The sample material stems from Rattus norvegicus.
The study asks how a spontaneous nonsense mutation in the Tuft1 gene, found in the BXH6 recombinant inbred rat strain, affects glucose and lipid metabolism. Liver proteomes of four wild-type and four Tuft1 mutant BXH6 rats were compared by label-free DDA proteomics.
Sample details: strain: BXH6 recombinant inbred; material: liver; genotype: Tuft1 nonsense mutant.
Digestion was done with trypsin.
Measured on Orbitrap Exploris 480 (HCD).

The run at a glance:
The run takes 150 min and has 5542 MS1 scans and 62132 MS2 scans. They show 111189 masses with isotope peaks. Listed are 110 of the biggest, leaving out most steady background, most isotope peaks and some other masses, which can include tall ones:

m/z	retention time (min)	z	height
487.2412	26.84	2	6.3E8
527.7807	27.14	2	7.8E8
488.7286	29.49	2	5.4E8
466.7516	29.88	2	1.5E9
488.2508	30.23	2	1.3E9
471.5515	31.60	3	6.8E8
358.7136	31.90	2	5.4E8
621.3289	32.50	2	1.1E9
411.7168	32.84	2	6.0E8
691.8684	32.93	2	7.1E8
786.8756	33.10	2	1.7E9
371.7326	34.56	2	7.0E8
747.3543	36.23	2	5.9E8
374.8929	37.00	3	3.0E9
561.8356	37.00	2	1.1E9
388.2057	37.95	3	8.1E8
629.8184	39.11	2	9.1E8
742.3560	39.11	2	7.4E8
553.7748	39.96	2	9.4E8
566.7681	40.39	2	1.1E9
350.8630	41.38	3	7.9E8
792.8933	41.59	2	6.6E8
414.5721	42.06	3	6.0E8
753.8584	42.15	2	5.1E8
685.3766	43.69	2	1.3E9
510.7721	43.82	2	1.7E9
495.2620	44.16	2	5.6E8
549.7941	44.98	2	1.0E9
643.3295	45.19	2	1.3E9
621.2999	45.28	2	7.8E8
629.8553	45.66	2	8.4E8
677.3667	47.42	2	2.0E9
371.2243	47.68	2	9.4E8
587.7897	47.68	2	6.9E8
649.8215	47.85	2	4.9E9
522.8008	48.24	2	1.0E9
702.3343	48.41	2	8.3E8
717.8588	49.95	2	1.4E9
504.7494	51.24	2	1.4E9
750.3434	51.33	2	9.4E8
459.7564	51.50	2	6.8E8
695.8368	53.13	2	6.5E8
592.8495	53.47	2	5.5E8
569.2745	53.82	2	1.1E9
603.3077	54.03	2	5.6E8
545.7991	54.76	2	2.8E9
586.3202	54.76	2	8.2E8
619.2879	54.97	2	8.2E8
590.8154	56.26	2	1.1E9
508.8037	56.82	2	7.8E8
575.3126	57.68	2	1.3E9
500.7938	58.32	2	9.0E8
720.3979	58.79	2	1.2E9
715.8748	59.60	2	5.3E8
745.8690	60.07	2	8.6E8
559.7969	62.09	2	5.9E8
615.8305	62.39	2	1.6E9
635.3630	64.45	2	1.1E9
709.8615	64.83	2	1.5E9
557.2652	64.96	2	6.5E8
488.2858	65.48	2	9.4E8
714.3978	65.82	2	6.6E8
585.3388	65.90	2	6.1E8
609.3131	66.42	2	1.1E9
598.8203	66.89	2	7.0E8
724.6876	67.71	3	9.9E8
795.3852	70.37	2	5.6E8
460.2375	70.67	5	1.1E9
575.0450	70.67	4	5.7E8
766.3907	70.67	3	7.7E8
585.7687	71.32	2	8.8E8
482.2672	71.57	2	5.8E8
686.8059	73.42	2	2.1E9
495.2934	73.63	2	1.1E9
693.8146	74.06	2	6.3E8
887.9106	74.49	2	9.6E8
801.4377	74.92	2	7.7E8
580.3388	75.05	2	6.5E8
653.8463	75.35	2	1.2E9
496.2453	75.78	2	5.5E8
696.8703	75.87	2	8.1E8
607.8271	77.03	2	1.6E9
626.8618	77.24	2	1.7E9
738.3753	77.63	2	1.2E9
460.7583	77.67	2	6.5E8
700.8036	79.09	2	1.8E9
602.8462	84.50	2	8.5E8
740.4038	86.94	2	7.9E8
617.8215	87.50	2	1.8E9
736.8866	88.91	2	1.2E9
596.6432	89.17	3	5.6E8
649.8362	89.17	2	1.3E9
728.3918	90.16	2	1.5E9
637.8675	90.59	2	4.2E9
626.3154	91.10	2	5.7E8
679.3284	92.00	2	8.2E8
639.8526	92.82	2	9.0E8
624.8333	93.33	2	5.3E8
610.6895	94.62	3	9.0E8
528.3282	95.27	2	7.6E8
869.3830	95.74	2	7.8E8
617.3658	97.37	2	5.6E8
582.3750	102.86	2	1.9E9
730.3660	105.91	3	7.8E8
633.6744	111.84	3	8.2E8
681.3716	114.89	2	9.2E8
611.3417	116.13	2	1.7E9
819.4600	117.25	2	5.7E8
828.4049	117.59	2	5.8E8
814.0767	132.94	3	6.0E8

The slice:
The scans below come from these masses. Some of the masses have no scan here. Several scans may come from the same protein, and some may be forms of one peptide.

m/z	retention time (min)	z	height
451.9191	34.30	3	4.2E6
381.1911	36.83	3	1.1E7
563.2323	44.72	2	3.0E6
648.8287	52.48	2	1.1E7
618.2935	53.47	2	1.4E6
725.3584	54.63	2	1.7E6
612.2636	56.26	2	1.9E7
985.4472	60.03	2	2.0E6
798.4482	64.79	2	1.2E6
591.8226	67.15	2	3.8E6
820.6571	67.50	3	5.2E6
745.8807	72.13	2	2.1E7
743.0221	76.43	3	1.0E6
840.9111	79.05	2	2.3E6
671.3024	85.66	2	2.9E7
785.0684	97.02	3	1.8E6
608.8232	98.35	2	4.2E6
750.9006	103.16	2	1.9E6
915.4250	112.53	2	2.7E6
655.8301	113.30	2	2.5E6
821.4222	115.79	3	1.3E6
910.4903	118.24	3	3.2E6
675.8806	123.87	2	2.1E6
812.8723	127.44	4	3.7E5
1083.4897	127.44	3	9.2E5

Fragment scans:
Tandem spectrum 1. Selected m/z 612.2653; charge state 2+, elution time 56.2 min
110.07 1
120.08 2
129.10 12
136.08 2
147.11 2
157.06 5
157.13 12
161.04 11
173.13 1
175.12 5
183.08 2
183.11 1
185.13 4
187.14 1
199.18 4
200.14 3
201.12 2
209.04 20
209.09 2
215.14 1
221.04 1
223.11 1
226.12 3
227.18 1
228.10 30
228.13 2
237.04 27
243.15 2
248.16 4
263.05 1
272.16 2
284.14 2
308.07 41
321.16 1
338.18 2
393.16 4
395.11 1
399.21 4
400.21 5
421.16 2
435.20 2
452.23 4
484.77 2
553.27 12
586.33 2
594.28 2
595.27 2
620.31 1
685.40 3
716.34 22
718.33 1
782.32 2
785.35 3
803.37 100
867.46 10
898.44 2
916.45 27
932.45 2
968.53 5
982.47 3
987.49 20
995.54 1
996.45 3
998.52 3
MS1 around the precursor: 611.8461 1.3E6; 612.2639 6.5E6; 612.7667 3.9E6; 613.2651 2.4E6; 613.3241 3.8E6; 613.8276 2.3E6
Peak annotations: 136.08: Imm-Y; 157.13: int AI-CO; 173.13: int IS-CO; 175.12: y1; 183.11: int IS-H2O; 185.13: int AI; 201.12: int IS; 209.04: a2; 221.04: int C(mmts)A; 237.04: b2; 272.16: int AIS; 308.07: b3; 321.16: y2-NH3; 338.18: y2; 393.16: a4; 421.16: b4; 435.20: y3-NH3; 452.23: y3; 553.27: y4; 716.34: y5; 785.35: y6-H2O; 803.37: y6; 898.44: y7-H2O; 916.45: y7; 987.49: y8
Best candidate: SC(mmts)AISYTNYR
ID confidence: confident, 99%
Could also be: -
From: Lanosterol synthase (Lss, P48450)

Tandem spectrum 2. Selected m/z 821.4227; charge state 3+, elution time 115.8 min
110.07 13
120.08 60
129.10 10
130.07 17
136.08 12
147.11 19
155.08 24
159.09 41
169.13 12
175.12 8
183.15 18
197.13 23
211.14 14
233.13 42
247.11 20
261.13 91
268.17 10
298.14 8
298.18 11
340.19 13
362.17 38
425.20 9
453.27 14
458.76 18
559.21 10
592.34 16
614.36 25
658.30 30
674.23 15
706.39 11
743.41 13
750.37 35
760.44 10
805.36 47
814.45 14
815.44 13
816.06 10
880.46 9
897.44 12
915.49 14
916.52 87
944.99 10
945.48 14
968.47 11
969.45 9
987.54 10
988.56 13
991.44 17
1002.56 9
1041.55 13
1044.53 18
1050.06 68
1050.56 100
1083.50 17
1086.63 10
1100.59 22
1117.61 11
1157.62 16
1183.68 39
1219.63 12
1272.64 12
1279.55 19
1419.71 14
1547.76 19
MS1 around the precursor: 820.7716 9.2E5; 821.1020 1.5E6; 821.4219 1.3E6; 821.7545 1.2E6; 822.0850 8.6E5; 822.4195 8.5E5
Peak annotations: 110.07: Imm-H; 120.08: Imm-F; 129.10: y1-H2O; 136.08: Imm-Y; 147.11: y1; 159.09: Imm-W; 268.17: int PGL; 458.76: y8(2+); 592.34: y11(2+); 658.30: b6; 706.39: y6; 805.36: b7; 916.52: y8; 991.44: b8; 1086.63: y10; 1183.68: y11; 1279.55: b11
Best candidate: HGSYNVFWSSNPGLPLLTDMVK
ID confidence: probable, 90%
Could also be: -
From: Mannosyl-oligosaccharide glucosidase (Mogs, O88941)

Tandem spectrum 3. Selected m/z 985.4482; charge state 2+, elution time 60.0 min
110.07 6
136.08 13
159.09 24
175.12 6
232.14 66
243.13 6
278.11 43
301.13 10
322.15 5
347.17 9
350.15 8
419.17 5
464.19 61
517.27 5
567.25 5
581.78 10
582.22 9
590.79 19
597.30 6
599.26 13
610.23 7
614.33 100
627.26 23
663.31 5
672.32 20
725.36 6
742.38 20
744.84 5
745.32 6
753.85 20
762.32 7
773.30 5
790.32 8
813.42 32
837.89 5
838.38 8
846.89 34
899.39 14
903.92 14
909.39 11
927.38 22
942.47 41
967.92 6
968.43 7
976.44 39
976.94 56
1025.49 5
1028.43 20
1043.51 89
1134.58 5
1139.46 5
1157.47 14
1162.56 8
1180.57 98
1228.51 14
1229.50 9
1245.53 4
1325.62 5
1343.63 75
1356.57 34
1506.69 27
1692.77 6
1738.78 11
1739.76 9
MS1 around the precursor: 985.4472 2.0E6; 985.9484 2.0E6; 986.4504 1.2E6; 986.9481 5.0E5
Peak annotations: 110.07: Imm-H; 136.08: Imm-Y; 159.09: Imm-W; 175.12: y1; 232.14: y2; 278.11: b2; 301.13: int NW; 347.17: y3; 350.15: int WY; 464.19: b3; 517.27: y5; 581.78: y11-H2O(2+); 590.79: y11(2+); 597.30: y6-NH3; 599.26: a4; 610.23: b4-NH3; 614.33: y6; 627.26: b4; 663.31: y12-H2O(2+); 672.32: y12(2+); 725.36: y7-NH3; 742.38: y7; 744.84: y13-H2O(2+); 753.85: y13(2+); 762.32: a5; 773.30: b5-NH3; 790.32: b5; 813.42: y8; 837.89: y14-H2O(2+); 838.38: y14-NH3(2+); 846.89: y14(2+); 899.39: a6; 903.92: y15(2+); 927.38: b6; 942.47: y9; 976.44: p-H2O(2+); 976.94: p-NH3(2+); 1028.43: b7; 1043.51: y10; 1139.46: b8-H2O; 1157.47: b8; 1162.56: y11-H2O; 1180.57: y11; 1228.51: b9; 1325.62: y12-H2O; 1343.63: y12; 1356.57: b10; 1506.69: y13; 1692.77: y14
Best candidate: YNWYYHTEAQPGLDGR
ID confidence: confident, 99%
Could also be: -
From: Choline dehydrogenase, mitochondrial (Chdh, Q6UPE0)

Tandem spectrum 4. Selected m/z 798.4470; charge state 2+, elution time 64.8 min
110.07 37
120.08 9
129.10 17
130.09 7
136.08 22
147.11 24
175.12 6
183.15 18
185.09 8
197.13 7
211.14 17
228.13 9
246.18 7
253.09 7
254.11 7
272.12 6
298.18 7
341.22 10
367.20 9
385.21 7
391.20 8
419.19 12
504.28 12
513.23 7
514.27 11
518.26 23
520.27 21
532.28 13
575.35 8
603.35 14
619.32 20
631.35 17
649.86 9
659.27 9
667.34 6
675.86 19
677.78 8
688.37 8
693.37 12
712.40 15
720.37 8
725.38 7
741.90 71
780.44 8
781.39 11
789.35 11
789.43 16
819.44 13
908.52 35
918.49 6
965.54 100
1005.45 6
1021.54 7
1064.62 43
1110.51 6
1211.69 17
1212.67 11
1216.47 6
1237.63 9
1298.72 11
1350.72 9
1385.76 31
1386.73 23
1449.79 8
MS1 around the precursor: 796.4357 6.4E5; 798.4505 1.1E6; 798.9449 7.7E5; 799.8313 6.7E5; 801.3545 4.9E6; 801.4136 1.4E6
Peak annotations: 110.07: Imm-H; 120.08: Imm-F; 129.10: y1-H2O; 130.09: y1-NH3; 147.11: y1; 183.15: a2; 185.09: int PS; 197.13: int PV; 211.14: b2; 246.18: y2; 254.11: int PSS-H2O; 272.12: int PSS; 298.18: b3; 367.20: b4-H2O; 385.21: b4; 391.20: int SFVG; 419.19: int PSSF; 504.28: a5; 514.27: b5-H2O; 518.26: int PSSFV; 532.28: b5; 575.35: y5; 603.35: a6; 619.32: b12(2+); 631.35: b6; 649.86: y12(2+); 675.86: b13(2+); 688.37: b7; 693.37: y13(2+); 712.40: y6; 725.38: b14(2+); 741.90: y14(2+); 789.43: p-H2O(2+); 908.52: y8; 965.54: y9; 1021.54: b10; 1064.62: y10; 1211.69: y11; 1237.63: b12; 1298.72: y12; 1350.72: b13; 1385.76: y13; 1449.79: b14
Best candidate: LPSSFVGPVHSELVK
ID confidence: confident, 99%
Could also be: -
From: A-kinase anchor protein 1, mitochondrial (Akap1, O88884)

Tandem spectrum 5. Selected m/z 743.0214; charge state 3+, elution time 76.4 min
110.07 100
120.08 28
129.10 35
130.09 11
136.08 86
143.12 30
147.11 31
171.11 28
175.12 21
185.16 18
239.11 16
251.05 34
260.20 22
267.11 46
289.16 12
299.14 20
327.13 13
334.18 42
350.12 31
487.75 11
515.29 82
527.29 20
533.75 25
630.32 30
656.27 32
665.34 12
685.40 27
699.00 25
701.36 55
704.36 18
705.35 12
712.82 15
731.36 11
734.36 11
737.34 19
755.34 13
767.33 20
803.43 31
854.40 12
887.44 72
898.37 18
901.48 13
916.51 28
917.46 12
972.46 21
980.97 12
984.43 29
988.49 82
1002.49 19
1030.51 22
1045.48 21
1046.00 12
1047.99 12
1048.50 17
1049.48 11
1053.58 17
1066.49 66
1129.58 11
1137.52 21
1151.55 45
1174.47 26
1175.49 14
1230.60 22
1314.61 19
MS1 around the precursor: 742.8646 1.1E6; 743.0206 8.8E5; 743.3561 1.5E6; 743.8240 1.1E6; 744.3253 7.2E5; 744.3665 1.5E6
Peak annotations: 110.07: Imm-H; 120.08: Imm-F; 129.10: y1-H2O; 130.09: y1-NH3; 147.11: y1; 239.11: a2; 260.20: y2; 267.11: b2; 527.29: y9(2+); 656.27: b11(2+); 665.34: y11(2+); 704.36: y6; 712.82: b12(2+); 737.34: p-NH3(3+); 767.33: b7; 803.43: y7; 898.37: b8; 916.51: y8; 972.46: y17-NH3(2+); 980.97: y17(2+); 984.43: b17(2+); 1053.58: y9; 1174.47: b10
Best candidate: HEQGSVEMFEHLVNSNELK
ID confidence: confident, 99%
Could also be: -
From: Deoxynucleoside triphosphate triphosphohydrolase SAMHD1 (Samhd1, D3Z898)
Apparently also in the isolation window: AVYYTWADPVGSR, 2+, precursor 742.86. Ions: 171.11: b2; 175.12: y1; 334.18: b3; 515.29: y5; 630.32: y6; 701.36: y7; 887.44: y8; 988.49: y9; 1151.55: y10; 1314.61: y11

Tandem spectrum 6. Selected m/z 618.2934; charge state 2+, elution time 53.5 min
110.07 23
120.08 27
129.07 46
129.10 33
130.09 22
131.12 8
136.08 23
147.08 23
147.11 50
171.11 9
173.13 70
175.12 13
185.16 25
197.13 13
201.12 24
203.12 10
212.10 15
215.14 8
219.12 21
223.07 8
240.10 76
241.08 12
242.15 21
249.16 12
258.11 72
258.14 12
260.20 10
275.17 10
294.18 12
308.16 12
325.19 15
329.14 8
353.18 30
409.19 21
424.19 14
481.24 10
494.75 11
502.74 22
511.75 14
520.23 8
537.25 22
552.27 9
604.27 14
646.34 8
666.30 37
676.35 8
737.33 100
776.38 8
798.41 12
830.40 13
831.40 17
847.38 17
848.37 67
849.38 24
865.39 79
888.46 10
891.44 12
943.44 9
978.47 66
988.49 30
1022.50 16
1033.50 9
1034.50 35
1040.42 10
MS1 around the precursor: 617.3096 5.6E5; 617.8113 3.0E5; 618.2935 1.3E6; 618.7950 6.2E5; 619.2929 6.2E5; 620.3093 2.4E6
Peak annotations: 129.10: y1-H2O; 130.09: y1-NH3; 147.11: y1; 240.10: b2-H2O; 241.08: b2-NH3; 242.15: int QI; 258.11: b2; 260.20: y2; 329.14: int QAE; 353.18: b3-H2O; 409.19: y3; 424.19: y7-H2O(2+); 481.24: b4-H2O; 520.23: y4-NH3; 537.25: y4; 552.27: b5-H2O; 666.30: y5; 737.33: y6; 847.38: y7-H2O; 848.37: y7-NH3; 865.39: y7; 978.47: y8
Best candidate: EQIQAEQC(mmts)LK
ID confidence: confident, 99%
Could also be: -
From: Rab GTPase-binding effector protein 1 (Rabep1, O35550)

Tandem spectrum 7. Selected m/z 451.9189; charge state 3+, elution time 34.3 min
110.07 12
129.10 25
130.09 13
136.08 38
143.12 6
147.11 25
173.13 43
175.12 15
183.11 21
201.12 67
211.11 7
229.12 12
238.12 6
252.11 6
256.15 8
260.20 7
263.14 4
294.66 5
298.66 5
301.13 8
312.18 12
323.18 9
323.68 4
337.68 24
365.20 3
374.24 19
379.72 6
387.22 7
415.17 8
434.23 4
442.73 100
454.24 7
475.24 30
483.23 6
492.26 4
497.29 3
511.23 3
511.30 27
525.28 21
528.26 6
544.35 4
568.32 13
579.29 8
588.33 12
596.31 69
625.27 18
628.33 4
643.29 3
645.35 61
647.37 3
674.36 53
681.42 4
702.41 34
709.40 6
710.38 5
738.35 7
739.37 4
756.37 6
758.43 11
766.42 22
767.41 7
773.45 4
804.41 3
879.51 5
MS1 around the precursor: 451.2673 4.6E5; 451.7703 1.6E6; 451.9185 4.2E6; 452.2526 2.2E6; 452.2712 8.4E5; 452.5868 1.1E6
Peak annotations: 110.07: Imm-H; 136.08: Imm-Y; 175.12: y1; 238.12: y3(2+); 263.14: b5(2+); 294.66: y4(2+); 298.66: b6(2+); 312.18: y2; 323.18: y5(2+); 365.20: b3-H2O; 379.72: y6(2+); 454.24: b4; 475.24: y3; 525.28: b5; 568.32: a6; 579.29: b6-NH3; 588.33: y4; 596.31: b6; 628.33: y5-NH3; 645.35: y5; 709.40: b7; 758.43: y6; 766.42: b8; 879.51: b9
Best candidate: RPEAAALGLYHR
ID confidence: confident, 99%
Could also be: -
From: Mitochondrial potassium channel (Ccdc51, Q5PPN7)

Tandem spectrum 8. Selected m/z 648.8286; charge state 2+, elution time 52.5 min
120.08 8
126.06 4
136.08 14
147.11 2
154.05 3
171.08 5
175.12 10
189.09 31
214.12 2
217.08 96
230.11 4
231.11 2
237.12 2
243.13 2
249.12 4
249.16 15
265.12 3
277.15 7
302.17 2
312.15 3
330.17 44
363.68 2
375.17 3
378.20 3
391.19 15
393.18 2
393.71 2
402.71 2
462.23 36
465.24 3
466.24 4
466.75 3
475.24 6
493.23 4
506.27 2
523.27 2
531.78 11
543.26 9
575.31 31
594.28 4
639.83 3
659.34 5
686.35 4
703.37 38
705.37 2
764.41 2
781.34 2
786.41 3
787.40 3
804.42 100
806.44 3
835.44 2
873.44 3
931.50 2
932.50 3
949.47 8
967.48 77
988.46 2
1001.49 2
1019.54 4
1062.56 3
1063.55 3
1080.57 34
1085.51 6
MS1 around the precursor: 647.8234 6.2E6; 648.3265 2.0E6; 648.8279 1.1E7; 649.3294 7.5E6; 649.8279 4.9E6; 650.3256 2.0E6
Peak annotations: 136.08: Imm-Y; 175.12: y1; 189.09: a2; 217.08: b2; 230.11: int TQ; 237.12: int YT-CO; 243.13: int EL; 249.16: int LY-CO; 265.12: int YT; 277.15: int LY; 302.17: a3; 312.15: b3-H2O; 330.17: b3; 378.20: int LYT; 391.19: y3; 393.71: y7-H2O(2+); 462.23: y4; 475.24: y8-H2O(2+); 493.23: b4; 531.78: y9-H2O(2+); 575.31: y5; 594.28: b5; 686.35: y6-NH3; 703.37: y6; 786.41: y7-H2O; 787.40: y7-NH3; 804.42: y7; 949.47: y8-H2O; 967.48: y8; 1062.56: y9-H2O; 1063.55: y9-NH3; 1080.57: y9
Best candidate: SELYTQIASER
ID confidence: confident, 99%
Could also be: -
From: Acyl-CoA thioesterase 4 (Acot4, D3ZIQ1)

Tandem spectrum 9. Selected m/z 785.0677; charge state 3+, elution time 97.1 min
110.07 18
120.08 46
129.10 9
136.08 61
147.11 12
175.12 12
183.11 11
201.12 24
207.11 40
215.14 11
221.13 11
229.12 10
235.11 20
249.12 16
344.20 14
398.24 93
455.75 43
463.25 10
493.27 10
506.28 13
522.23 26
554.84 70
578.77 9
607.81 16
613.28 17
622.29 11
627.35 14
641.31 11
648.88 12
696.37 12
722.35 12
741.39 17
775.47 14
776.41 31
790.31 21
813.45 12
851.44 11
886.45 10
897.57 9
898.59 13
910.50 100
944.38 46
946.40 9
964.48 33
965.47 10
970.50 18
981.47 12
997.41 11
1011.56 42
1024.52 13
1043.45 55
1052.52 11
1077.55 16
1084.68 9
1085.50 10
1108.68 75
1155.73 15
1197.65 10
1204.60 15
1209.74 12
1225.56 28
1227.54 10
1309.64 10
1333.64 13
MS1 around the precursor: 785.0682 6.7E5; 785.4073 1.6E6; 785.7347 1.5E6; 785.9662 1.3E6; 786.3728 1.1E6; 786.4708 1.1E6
Peak annotations: 129.10: y1-H2O; 147.11: y1; 398.24: y4; 455.75: y9(2+); 506.28: y10(2+); 627.35: y6; 641.31: b6; 790.31: b7; 813.45: y8; 910.50: y9; 944.38: b9; 1043.45: b10; 1197.65: y12; 1225.56: b12-H2O
Best candidate: LPTEEAC(mmts)PGVLSVTPSVTQPPGK
ID confidence: confident, 98%
Could also be: -
From: A-kinase anchor protein 1, mitochondrial (Akap1, O88884)

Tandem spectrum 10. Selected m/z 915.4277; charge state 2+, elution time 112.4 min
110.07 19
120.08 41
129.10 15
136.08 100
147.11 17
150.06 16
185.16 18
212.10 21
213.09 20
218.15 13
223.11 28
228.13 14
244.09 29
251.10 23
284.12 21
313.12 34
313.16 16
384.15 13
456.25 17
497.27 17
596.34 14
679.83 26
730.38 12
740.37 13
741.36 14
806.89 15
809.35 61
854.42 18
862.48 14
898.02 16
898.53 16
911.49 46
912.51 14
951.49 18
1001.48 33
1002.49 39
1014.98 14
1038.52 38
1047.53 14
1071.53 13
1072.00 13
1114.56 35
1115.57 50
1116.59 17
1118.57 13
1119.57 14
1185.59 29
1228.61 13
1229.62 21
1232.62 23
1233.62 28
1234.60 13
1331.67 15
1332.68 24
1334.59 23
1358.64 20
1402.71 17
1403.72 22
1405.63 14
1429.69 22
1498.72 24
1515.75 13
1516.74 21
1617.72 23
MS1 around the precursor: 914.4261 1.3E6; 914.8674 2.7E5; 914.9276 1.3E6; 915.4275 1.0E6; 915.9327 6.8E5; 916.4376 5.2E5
Peak annotations: 120.08: Imm-F; 185.16: a2; 809.35: y14(2+); 951.49: y8; 1038.52: y9; 1185.59: y10; 1334.59: y11; 1405.63: y12; 1617.72: y14
Best candidate: LVPDAC(mmts)FSSQDLSVFR
ID confidence: probable, 90%
Could also be: -
From: Phosphoinositide-3-kinase adaptor protein 1 (Pik3ap1, F1M784)

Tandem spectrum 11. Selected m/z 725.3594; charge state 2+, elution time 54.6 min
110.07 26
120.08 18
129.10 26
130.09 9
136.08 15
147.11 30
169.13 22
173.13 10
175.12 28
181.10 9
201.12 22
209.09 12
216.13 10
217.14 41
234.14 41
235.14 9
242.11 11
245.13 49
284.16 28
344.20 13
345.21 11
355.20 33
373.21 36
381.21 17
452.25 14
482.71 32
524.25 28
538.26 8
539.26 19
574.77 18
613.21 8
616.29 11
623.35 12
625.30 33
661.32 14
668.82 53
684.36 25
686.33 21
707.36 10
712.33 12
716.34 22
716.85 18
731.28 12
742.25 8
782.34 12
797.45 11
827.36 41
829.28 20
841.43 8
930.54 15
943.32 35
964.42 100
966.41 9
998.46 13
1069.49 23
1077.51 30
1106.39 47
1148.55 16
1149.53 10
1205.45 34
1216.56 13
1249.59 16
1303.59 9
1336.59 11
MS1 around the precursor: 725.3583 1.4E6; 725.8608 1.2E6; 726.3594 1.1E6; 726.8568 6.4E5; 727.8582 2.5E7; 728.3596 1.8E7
Peak annotations: 110.07: Imm-H; 120.08: Imm-F; 129.10: y1-H2O; 130.09: y1-NH3; 147.11: y1; 173.13: a2; 201.12: b2; 216.13: y2-H2O; 234.14: y2; 284.16: b3-H2O; 355.20: b4-H2O; 373.21: b4; 381.21: y3; 452.25: y4; 482.71: y8(2+); 539.26: y9(2+); 574.77: y10(2+); 616.29: y11-H2O(2+); 623.35: b6; 625.30: y11(2+); 668.82: y12(2+); 712.33: y6; 716.34: p-H2O(2+); 827.36: y7; 964.42: y8; 998.46: b9; 1069.49: b10; 1077.51: y9; 1148.55: y10; 1216.56: b11; 1249.59: y11; 1303.59: b12
Best candidate: ISTAIHDMEAFSK
ID confidence: confident, 99%
Could also be: -
From: Deoxynucleoside triphosphate triphosphohydrolase SAMHD1 (Samhd1, D3Z898)
Apparently also in the isolation window: LMVYNSESDSC(mmts)R, 2+, precursor 725.30. Ions: 175.12: y1; 245.13: b2; 344.20: b3; 613.21: y5; 742.25: y6; 829.28: y7; 943.32: y8; 1106.39: y9; 1205.45: y10

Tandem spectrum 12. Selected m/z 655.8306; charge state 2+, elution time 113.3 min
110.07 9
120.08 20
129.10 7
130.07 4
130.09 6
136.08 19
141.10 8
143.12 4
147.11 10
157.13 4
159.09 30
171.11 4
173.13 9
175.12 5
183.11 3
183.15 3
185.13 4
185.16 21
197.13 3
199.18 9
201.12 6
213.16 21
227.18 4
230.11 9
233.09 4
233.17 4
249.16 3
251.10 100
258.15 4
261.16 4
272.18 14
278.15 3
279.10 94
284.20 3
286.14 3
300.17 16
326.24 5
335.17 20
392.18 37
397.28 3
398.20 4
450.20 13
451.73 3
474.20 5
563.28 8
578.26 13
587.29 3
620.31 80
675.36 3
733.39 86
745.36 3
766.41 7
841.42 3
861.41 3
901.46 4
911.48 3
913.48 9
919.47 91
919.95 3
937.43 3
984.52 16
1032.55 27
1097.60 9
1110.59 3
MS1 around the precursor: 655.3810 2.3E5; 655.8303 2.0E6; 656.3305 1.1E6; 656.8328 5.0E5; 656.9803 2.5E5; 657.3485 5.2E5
Peak annotations: 129.10: y1-H2O; 130.09: y1-NH3; 136.08: Imm-Y; 143.12: int LG-CO; 147.11: y1; 159.09: Imm-W; 171.11: int LG; 251.10: a2; 272.18: int LW-CO; 278.15: y2; 279.10: b2; 284.20: int LGL; 286.14: int GLD; 300.17: int LW; 335.17: y3; 392.18: b3; 450.20: y4; 451.73: y8-NH3(2+); 563.28: y5; 578.26: b4; 620.31: y6; 733.39: y7; 901.46: y8-H2O; 919.47: y8; 1032.55: y9
Best candidate: DYLWLGLDGMK
ID confidence: confident, 99%
Could also be: -
From: Lanosterol synthase (Lss, P48450)

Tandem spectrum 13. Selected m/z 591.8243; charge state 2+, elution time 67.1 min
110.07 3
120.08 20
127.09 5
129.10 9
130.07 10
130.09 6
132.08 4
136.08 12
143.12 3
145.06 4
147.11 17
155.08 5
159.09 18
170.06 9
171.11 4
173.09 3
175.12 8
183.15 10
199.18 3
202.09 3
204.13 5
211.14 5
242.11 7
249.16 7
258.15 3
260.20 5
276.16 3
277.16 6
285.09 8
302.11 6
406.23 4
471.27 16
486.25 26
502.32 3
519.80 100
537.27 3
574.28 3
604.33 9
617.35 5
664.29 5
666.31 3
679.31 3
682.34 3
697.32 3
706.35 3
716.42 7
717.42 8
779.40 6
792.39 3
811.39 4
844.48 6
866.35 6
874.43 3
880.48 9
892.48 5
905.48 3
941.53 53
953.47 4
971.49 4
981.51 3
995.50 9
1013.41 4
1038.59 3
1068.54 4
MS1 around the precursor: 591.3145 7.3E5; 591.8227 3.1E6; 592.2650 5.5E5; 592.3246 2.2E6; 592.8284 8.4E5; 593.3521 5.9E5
Peak annotations: 127.09: int GP-CO; 129.10: y1-H2O; 130.09: y1-NH3; 145.06: b2; 147.11: y1; 155.08: int GP; 242.11: b3; 260.20: y2; 471.27: y8(2+); 502.32: y4; 519.80: y9(2+); 537.27: int PPQVD; 617.35: y5; 664.29: b7-NH3; 666.31: int PPQVDE; 682.34: int PQVDEL; 716.42: y6; 844.48: y7; 941.53: y8; 1038.59: y9
Best candidate: SGPPQVDELLK
ID confidence: confident, 99%
Could also be: -
From: A-kinase anchor protein 1, mitochondrial (Akap1, O88884)
Apparently also in the isolation window: WDYLTQVEK, 2+, precursor 591.29. Ions: 276.16: y2; 302.11: b2; 604.33: y5; 679.31: b5; 880.48: y7; 995.50: y8

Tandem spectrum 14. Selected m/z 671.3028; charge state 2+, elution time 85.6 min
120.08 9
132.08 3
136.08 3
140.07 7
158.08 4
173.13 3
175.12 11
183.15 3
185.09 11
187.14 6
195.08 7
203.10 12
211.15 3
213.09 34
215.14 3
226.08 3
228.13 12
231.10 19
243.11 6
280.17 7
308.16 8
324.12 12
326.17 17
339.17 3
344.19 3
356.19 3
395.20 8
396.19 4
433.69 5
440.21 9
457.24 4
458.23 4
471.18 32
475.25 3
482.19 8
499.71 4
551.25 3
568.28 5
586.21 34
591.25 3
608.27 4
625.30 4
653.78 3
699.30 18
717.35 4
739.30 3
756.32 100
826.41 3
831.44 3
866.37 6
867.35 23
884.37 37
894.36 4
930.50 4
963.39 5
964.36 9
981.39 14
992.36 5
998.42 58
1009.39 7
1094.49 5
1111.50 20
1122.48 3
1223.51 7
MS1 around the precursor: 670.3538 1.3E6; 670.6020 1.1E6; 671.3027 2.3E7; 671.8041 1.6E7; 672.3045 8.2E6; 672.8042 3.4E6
Peak annotations: 120.08: Imm-F; 175.12: y1; 187.14: int TL-CO; 203.10: a2; 213.09: b2-H2O; 215.14: int TL; 228.13: int LN; 231.10: b2; 243.11: int NQ; 324.12: y2; 326.17: b3-H2O; 344.19: b3; 356.19: int LNQ; 433.69: y7-H2O(2+); 440.21: b4-H2O; 457.24: int TLNQ; 458.23: b4; 471.18: y3; 499.71: y8(2+); 568.28: b5-H2O; 586.21: y4; 699.30: y5; 756.32: y6; 867.35: y7-NH3; 884.37: y7; 981.39: y8-NH3; 998.42: y8; 1111.50: y9
Best candidate: ETLNQGLDFC(mmts)R
ID confidence: confident, 99%
Could also be: -
From: Lanosterol synthase (Lss, P48450)

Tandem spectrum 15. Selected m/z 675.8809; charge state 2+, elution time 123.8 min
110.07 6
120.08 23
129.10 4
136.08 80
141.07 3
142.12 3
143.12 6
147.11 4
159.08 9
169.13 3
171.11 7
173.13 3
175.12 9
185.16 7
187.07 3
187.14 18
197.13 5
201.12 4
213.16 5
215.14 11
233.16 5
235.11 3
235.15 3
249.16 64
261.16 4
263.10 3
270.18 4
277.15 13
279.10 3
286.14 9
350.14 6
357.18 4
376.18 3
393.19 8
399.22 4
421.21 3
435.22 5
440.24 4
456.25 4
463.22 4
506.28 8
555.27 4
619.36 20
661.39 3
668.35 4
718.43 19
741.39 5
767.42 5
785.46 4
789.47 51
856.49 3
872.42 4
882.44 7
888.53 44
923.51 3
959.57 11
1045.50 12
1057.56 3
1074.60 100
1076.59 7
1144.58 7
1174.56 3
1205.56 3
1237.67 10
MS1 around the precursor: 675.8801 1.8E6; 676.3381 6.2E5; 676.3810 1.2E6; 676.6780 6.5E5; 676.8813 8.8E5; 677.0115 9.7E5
Peak annotations: 136.08: Imm-Y; 143.12: int AV-CO; 159.08: int DA-CO; 171.11: int AV; 173.13: int LS-CO; 175.12: y1; 185.16: int VL-CO; 187.07: int DA; 201.12: int LS; 213.16: int VL; 249.16: a2; 270.18: int VAV; 277.15: b2; 279.10: int YD; 286.14: int DAV; 350.14: int YDA; 357.18: int DAVA; 393.19: y3; 435.22: a4; 463.22: b4; 506.28: y4; 619.36: y5; 718.43: y6; 789.47: y7; 888.53: y8; 959.57: y9; 1074.60: y10; 1237.67: y11
Best candidate: LYDAVAVLLSMR
ID confidence: confident, 99%
Could also be: -
From: Lanosterol synthase (Lss, P48450)

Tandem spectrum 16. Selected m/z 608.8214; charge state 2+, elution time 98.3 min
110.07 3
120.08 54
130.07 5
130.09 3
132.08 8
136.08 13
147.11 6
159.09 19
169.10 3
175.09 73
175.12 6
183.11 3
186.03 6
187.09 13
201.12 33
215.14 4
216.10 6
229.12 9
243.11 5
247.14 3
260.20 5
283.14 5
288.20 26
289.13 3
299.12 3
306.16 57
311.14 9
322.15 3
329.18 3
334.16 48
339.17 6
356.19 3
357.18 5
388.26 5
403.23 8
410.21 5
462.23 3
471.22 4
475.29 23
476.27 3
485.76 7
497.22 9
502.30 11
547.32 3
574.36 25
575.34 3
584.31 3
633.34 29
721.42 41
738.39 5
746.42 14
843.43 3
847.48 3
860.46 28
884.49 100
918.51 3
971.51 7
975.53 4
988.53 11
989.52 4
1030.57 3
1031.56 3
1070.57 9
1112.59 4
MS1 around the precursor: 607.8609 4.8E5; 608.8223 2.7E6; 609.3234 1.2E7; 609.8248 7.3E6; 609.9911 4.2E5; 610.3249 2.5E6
Peak annotations: 175.12: y1; 201.12: a2; 229.12: b2; 288.20: y2; 329.18: a3; 339.17: b3-H2O; 357.18: b3; 403.23: y3; 471.22: b4; 485.76: y8-H2O(2+); 502.30: y4; 584.31: b5; 633.34: y5; 746.42: y6; 843.43: y7-NH3; 860.46: y7; 971.51: y8-NH3; 988.53: y8
Best candidate: DLQNLMVDLR
ID confidence: confident, 99%
Could also be: -
From: Mitochondrial potassium channel (Ccdc51, Q5PPN7)
Apparently also in the isolation window: FWYFVSQLK, 2+, precursor 609.32. Ions: 147.11: y1; 260.20: y2; 334.16: b2; 388.26: y3; 475.29: y4; 497.22: b3; 574.36: y5; 721.42: y6; 884.49: y7; 1070.57: y8

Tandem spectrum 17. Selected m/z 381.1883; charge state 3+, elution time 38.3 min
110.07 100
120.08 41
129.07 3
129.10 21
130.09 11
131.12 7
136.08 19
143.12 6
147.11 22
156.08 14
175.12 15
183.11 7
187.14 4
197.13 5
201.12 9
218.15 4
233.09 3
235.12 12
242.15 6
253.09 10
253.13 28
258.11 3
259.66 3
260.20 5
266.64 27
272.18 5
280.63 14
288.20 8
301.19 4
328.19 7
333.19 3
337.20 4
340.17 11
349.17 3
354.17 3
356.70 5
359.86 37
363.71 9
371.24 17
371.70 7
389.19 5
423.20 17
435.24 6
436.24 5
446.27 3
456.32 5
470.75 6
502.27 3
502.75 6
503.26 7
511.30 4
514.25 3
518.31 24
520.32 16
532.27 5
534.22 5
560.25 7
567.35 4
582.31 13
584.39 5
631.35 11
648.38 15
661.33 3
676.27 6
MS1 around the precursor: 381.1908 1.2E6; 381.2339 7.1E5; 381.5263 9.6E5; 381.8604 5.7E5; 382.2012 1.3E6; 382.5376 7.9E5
Peak annotations: 110.07: Imm-H; 120.08: Imm-F; 175.12: y1; 253.09: b2; 280.63: b5(2+); 288.20: y2; 354.17: b6(2+); 359.86: p-CH4SO(3+); 371.24: y3-CH4SO; 423.20: b4; 435.24: y3; 502.75: y8(2+); 518.31: y4-CH4SO; 532.27: a5; 560.25: b5; 582.31: y4
Best candidate: HDLGHFM(ox)LR
ID confidence: probable, 90%
Could also be: -
From: Flavin reductase (NADPH) (Blvrb, A0A8I5ZUN1)

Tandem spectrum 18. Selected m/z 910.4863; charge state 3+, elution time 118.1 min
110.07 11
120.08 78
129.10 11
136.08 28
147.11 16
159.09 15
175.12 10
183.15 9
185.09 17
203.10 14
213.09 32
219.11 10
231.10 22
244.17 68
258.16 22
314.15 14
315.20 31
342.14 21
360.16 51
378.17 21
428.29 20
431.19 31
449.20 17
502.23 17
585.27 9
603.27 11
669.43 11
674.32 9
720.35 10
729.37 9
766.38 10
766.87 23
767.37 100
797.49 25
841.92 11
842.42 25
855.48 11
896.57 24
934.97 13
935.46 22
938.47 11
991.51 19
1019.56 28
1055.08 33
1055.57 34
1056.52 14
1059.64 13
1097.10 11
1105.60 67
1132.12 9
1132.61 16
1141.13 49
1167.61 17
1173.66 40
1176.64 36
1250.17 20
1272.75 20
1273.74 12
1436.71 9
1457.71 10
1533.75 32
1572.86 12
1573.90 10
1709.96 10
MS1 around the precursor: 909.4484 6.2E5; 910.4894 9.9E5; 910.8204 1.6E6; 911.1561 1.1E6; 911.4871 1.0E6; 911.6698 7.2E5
Peak annotations: 110.07: Imm-H; 120.08: Imm-F; 129.10: y1-H2O; 136.08: Imm-Y; 147.11: y1; 203.10: a2; 213.09: b2-H2O; 219.11: int FA; 231.10: b2; 244.17: y2; 315.20: y3; 360.16: b3-H2O; 378.17: b3; 428.29: y4; 431.19: b4-H2O; 449.20: b4; 502.23: b5-H2O; 603.27: b6-H2O; 669.43: y6; 674.32: b7-H2O; 720.35: b14-H2O(2+); 729.37: b14(2+); 797.49: y7; 855.48: y15(2+); 896.57: y8; 1019.56: y18(2+); 1055.08: y19(2+); 1059.64: y9; 1097.10: y20-NH3(2+); 1105.60: y20(2+); 1132.12: y21-H2O(2+); 1132.61: y21-NH3(2+); 1141.13: y21(2+); 1167.61: y22-H2O(2+); 1173.66: y10; 1176.64: y22(2+); 1250.17: y23(2+); 1272.75: y11; 1457.71: b14; 1572.86: y14; 1709.96: y15
Best candidate: ETFAATASQLHSNVVNYVQQILAPK
ID confidence: confident, 99%
Could also be: -
From: a variant or close relative of Aminopeptidase B (Rnpep, O09175)

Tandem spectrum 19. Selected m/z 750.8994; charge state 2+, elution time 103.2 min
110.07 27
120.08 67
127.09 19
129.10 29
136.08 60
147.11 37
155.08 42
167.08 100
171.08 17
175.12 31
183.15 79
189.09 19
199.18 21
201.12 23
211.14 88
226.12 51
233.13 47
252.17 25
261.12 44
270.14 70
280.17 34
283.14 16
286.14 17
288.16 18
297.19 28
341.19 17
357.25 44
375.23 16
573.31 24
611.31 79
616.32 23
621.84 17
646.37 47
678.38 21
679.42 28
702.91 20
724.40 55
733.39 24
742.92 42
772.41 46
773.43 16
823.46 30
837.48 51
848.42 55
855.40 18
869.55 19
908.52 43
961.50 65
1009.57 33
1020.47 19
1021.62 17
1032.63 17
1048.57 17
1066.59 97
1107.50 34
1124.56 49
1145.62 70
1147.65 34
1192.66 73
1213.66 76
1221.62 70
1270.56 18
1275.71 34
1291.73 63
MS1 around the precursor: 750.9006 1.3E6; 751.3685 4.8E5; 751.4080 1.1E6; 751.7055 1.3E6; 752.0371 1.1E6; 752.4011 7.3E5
Peak annotations: 120.08: Imm-F; 136.08: Imm-Y; 171.08: b2-H2O; 175.12: y1; 189.09: b2; 270.14: b3-H2O; 288.16: b3; 375.23: y3; 724.40: y6; 837.48: y7; 908.52: y8; 1009.57: y9; 1048.57: y10-H2O; 1066.59: y10; 1213.66: y11
Best candidate: STVFGTALSYVSLR
ID confidence: probable, 90%
Could also be: -
From: Lanosterol synthase (Lss, P48450)

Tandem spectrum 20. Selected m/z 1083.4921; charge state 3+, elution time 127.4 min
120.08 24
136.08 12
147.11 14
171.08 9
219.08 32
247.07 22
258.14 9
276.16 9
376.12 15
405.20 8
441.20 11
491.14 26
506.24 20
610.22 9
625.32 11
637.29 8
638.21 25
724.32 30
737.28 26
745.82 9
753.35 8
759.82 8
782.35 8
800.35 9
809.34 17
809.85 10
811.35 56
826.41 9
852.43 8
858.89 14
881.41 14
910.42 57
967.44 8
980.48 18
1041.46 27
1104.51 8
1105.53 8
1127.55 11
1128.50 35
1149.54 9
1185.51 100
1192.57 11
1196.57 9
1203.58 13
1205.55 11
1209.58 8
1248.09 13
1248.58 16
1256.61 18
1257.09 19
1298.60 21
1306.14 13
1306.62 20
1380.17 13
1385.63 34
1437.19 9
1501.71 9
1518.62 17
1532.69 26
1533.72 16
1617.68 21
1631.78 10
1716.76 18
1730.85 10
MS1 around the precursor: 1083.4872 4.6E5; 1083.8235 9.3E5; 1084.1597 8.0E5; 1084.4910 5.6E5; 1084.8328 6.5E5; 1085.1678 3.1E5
Peak annotations: 120.08: Imm-F; 147.11: y1; 219.08: a2; 247.07: b2; 258.14: y2-H2O; 276.16: y2; 376.12: b3; 405.20: y3; 491.14: b4; 506.24: y4; 610.22: a5; 637.29: y5; 638.21: b5; 724.32: y6; 737.28: b6; 759.82: b14(2+); 800.35: b15-H2O(2+); 809.34: b15(2+); 811.35: y7; 858.89: b16(2+); 910.42: y8; 1041.46: y9; 1104.51: b21(2+); 1105.53: y21(2+); 1128.50: y10; 1185.51: y11; 1192.57: y23(2+); 1248.09: y24-NH3(2+); 1298.60: y12; 1306.14: y25(2+); 1385.63: y13; 1437.19: y27(2+); 1501.71: y28(2+); 1518.62: b14; 1532.69: y14; 1617.68: b15; 1631.78: y15; 1716.76: b16; 1730.85: y16
Best candidate: DMEDFVQSSGEHGVVVFSLGSMVSSMTEEK
ID confidence: confident, 99%
Could also be: -
From: UDP-glucuronosyltransferase 2B17 (Ugt2b17, P08542)

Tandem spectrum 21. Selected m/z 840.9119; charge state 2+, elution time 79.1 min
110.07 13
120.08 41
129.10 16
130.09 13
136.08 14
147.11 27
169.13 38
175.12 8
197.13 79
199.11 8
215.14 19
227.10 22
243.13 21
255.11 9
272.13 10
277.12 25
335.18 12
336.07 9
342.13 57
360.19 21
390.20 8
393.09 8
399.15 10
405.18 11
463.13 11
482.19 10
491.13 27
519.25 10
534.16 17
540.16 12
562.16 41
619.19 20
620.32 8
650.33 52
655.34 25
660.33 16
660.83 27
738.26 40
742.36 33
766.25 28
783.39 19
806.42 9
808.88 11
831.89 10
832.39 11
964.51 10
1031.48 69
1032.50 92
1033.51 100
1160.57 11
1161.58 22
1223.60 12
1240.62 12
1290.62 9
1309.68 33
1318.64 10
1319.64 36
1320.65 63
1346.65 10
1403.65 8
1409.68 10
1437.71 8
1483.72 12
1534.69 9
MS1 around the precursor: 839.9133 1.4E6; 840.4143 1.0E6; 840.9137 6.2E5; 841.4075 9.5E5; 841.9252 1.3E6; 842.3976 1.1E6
Peak annotations: 120.08: Imm-F; 129.10: y1-H2O; 130.09: y1-NH3; 136.08: Imm-Y; 147.11: y1; 255.11: b2-NH3; 272.13: b2; 335.18: y3; 650.33: y6; 783.39: y14(2+); 831.89: p-H2O(2+); 832.39: p-NH3(2+); 1031.48: b9; 1318.64: a12; 1346.65: b12; 1403.65: b13; 1409.68: y13; 1534.69: b14
Best candidate: DRPPSSIYDPFAGMK
ID confidence: probable, 90%
Could also be: -
From: Phosphoinositide-3-kinase adaptor protein 1 (Pik3ap1, F1M784)

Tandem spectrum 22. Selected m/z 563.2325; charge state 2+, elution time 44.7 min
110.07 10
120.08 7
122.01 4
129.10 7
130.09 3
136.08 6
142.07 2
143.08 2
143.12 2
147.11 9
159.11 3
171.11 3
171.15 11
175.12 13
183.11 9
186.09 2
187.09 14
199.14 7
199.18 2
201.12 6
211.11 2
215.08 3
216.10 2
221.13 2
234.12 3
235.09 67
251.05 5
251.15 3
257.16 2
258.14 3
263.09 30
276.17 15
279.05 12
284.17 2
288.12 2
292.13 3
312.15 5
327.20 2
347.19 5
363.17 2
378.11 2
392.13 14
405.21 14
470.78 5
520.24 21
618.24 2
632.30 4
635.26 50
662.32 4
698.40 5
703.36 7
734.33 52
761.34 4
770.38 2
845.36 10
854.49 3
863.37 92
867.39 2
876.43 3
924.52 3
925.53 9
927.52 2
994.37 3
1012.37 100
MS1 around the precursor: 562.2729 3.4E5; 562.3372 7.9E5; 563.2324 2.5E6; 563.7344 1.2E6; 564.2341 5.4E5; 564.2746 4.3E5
Peak annotations: 175.12: y1; 235.09: a2; 251.05: int C(mmts)E-CO; 263.09: b2; 276.17: y2; 279.05: int C(mmts)E; 378.11: int C(mmts)EV; 392.13: b3; 405.21: y3; 520.24: y4; 618.24: y5-NH3; 635.26: y5; 734.33: y6; 845.36: y7-H2O; 863.37: y7; 994.37: y8-H2O; 1012.37: y8
Best candidate: IC(mmts)EVDDETR
ID confidence: confident, 99%
Could also be: -
From: Deoxynucleoside triphosphate triphosphohydrolase SAMHD1 (Samhd1, D3Z898)

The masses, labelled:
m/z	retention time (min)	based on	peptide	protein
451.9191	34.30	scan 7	RPEAAALGLYHR	Ccdc51
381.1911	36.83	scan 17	HDLGHFM(ox)LR	Blvrb
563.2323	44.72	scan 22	IC(mmts)EVDDETR	Samhd1
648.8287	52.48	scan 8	SELYTQIASER	Acot4
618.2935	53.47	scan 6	EQIQAEQC(mmts)LK	Rabep1
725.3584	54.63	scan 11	ISTAIHDMEAFSK	Samhd1
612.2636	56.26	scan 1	SC(mmts)AISYTNYR	Lss
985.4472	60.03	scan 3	YNWYYHTEAQPGLDGR	Chdh
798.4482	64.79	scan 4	LPSSFVGPVHSELVK	Akap1
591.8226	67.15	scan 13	SGPPQVDELLK	Akap1
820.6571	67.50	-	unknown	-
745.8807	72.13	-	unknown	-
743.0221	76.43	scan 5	HEQGSVEMFEHLVNSNELK	Samhd1
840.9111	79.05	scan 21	DRPPSSIYDPFAGMK	Pik3ap1
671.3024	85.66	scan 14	ETLNQGLDFC(mmts)R	Lss
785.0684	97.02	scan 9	LPTEEAC(mmts)PGVLSVTPSVTQPPGK	Akap1
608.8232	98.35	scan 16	DLQNLMVDLR	Ccdc51
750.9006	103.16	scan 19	STVFGTALSYVSLR	Lss
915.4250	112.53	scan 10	LVPDAC(mmts)FSSQDLSVFR	Pik3ap1
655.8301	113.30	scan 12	DYLWLGLDGMK	Lss
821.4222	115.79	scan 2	HGSYNVFWSSNPGLPLLTDMVK	Mogs
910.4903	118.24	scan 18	ETFAATASQLHSNVVNYVQQILAPK	a variant or close relative of Rnpep
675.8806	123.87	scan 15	LYDAVAVLLSMR	Lss
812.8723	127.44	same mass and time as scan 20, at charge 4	DMEDFVQSSGEHGVVVFSLGSMVSSMTEEK	Ugt2b17
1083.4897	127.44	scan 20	DMEDFVQSSGEHGVVVFSLGSMVSSMTEEK	Ugt2b17

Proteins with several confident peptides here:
- Scans 1, 12, 14, 15 and 19: 5 peptides of Lanosterol synthase (Lss, P48450). These scans cover residues 150-163, 368-378, 484-495, 559-569 and 700-709 of its 733 residues.
- Scans 4, 9 and 13: 3 peptides of A-kinase anchor protein 1, mitochondrial (Akap1, O88884). These scans cover residues 53-75, 237-247 and 256-270 of its 854 residues.
- Scans 5, 11 and 22: 3 peptides of Deoxynucleoside triphosphate triphosphohydrolase SAMHD1 (Samhd1, D3Z898). These scans cover residues 232-250, 339-347 and 414-426 of its 620 residues.
- Scans 7 and 16: 2 peptides of Mitochondrial potassium channel (Ccdc51, Q5PPN7). These scans cover residues 48-59 and 261-270 of its 410 residues.
- Scans 10 and 21: 2 peptides of Phosphoinositide-3-kinase adaptor protein 1 (Pik3ap1, F1M784). These scans cover residues 47-62 and 587-601 of its 812 residues.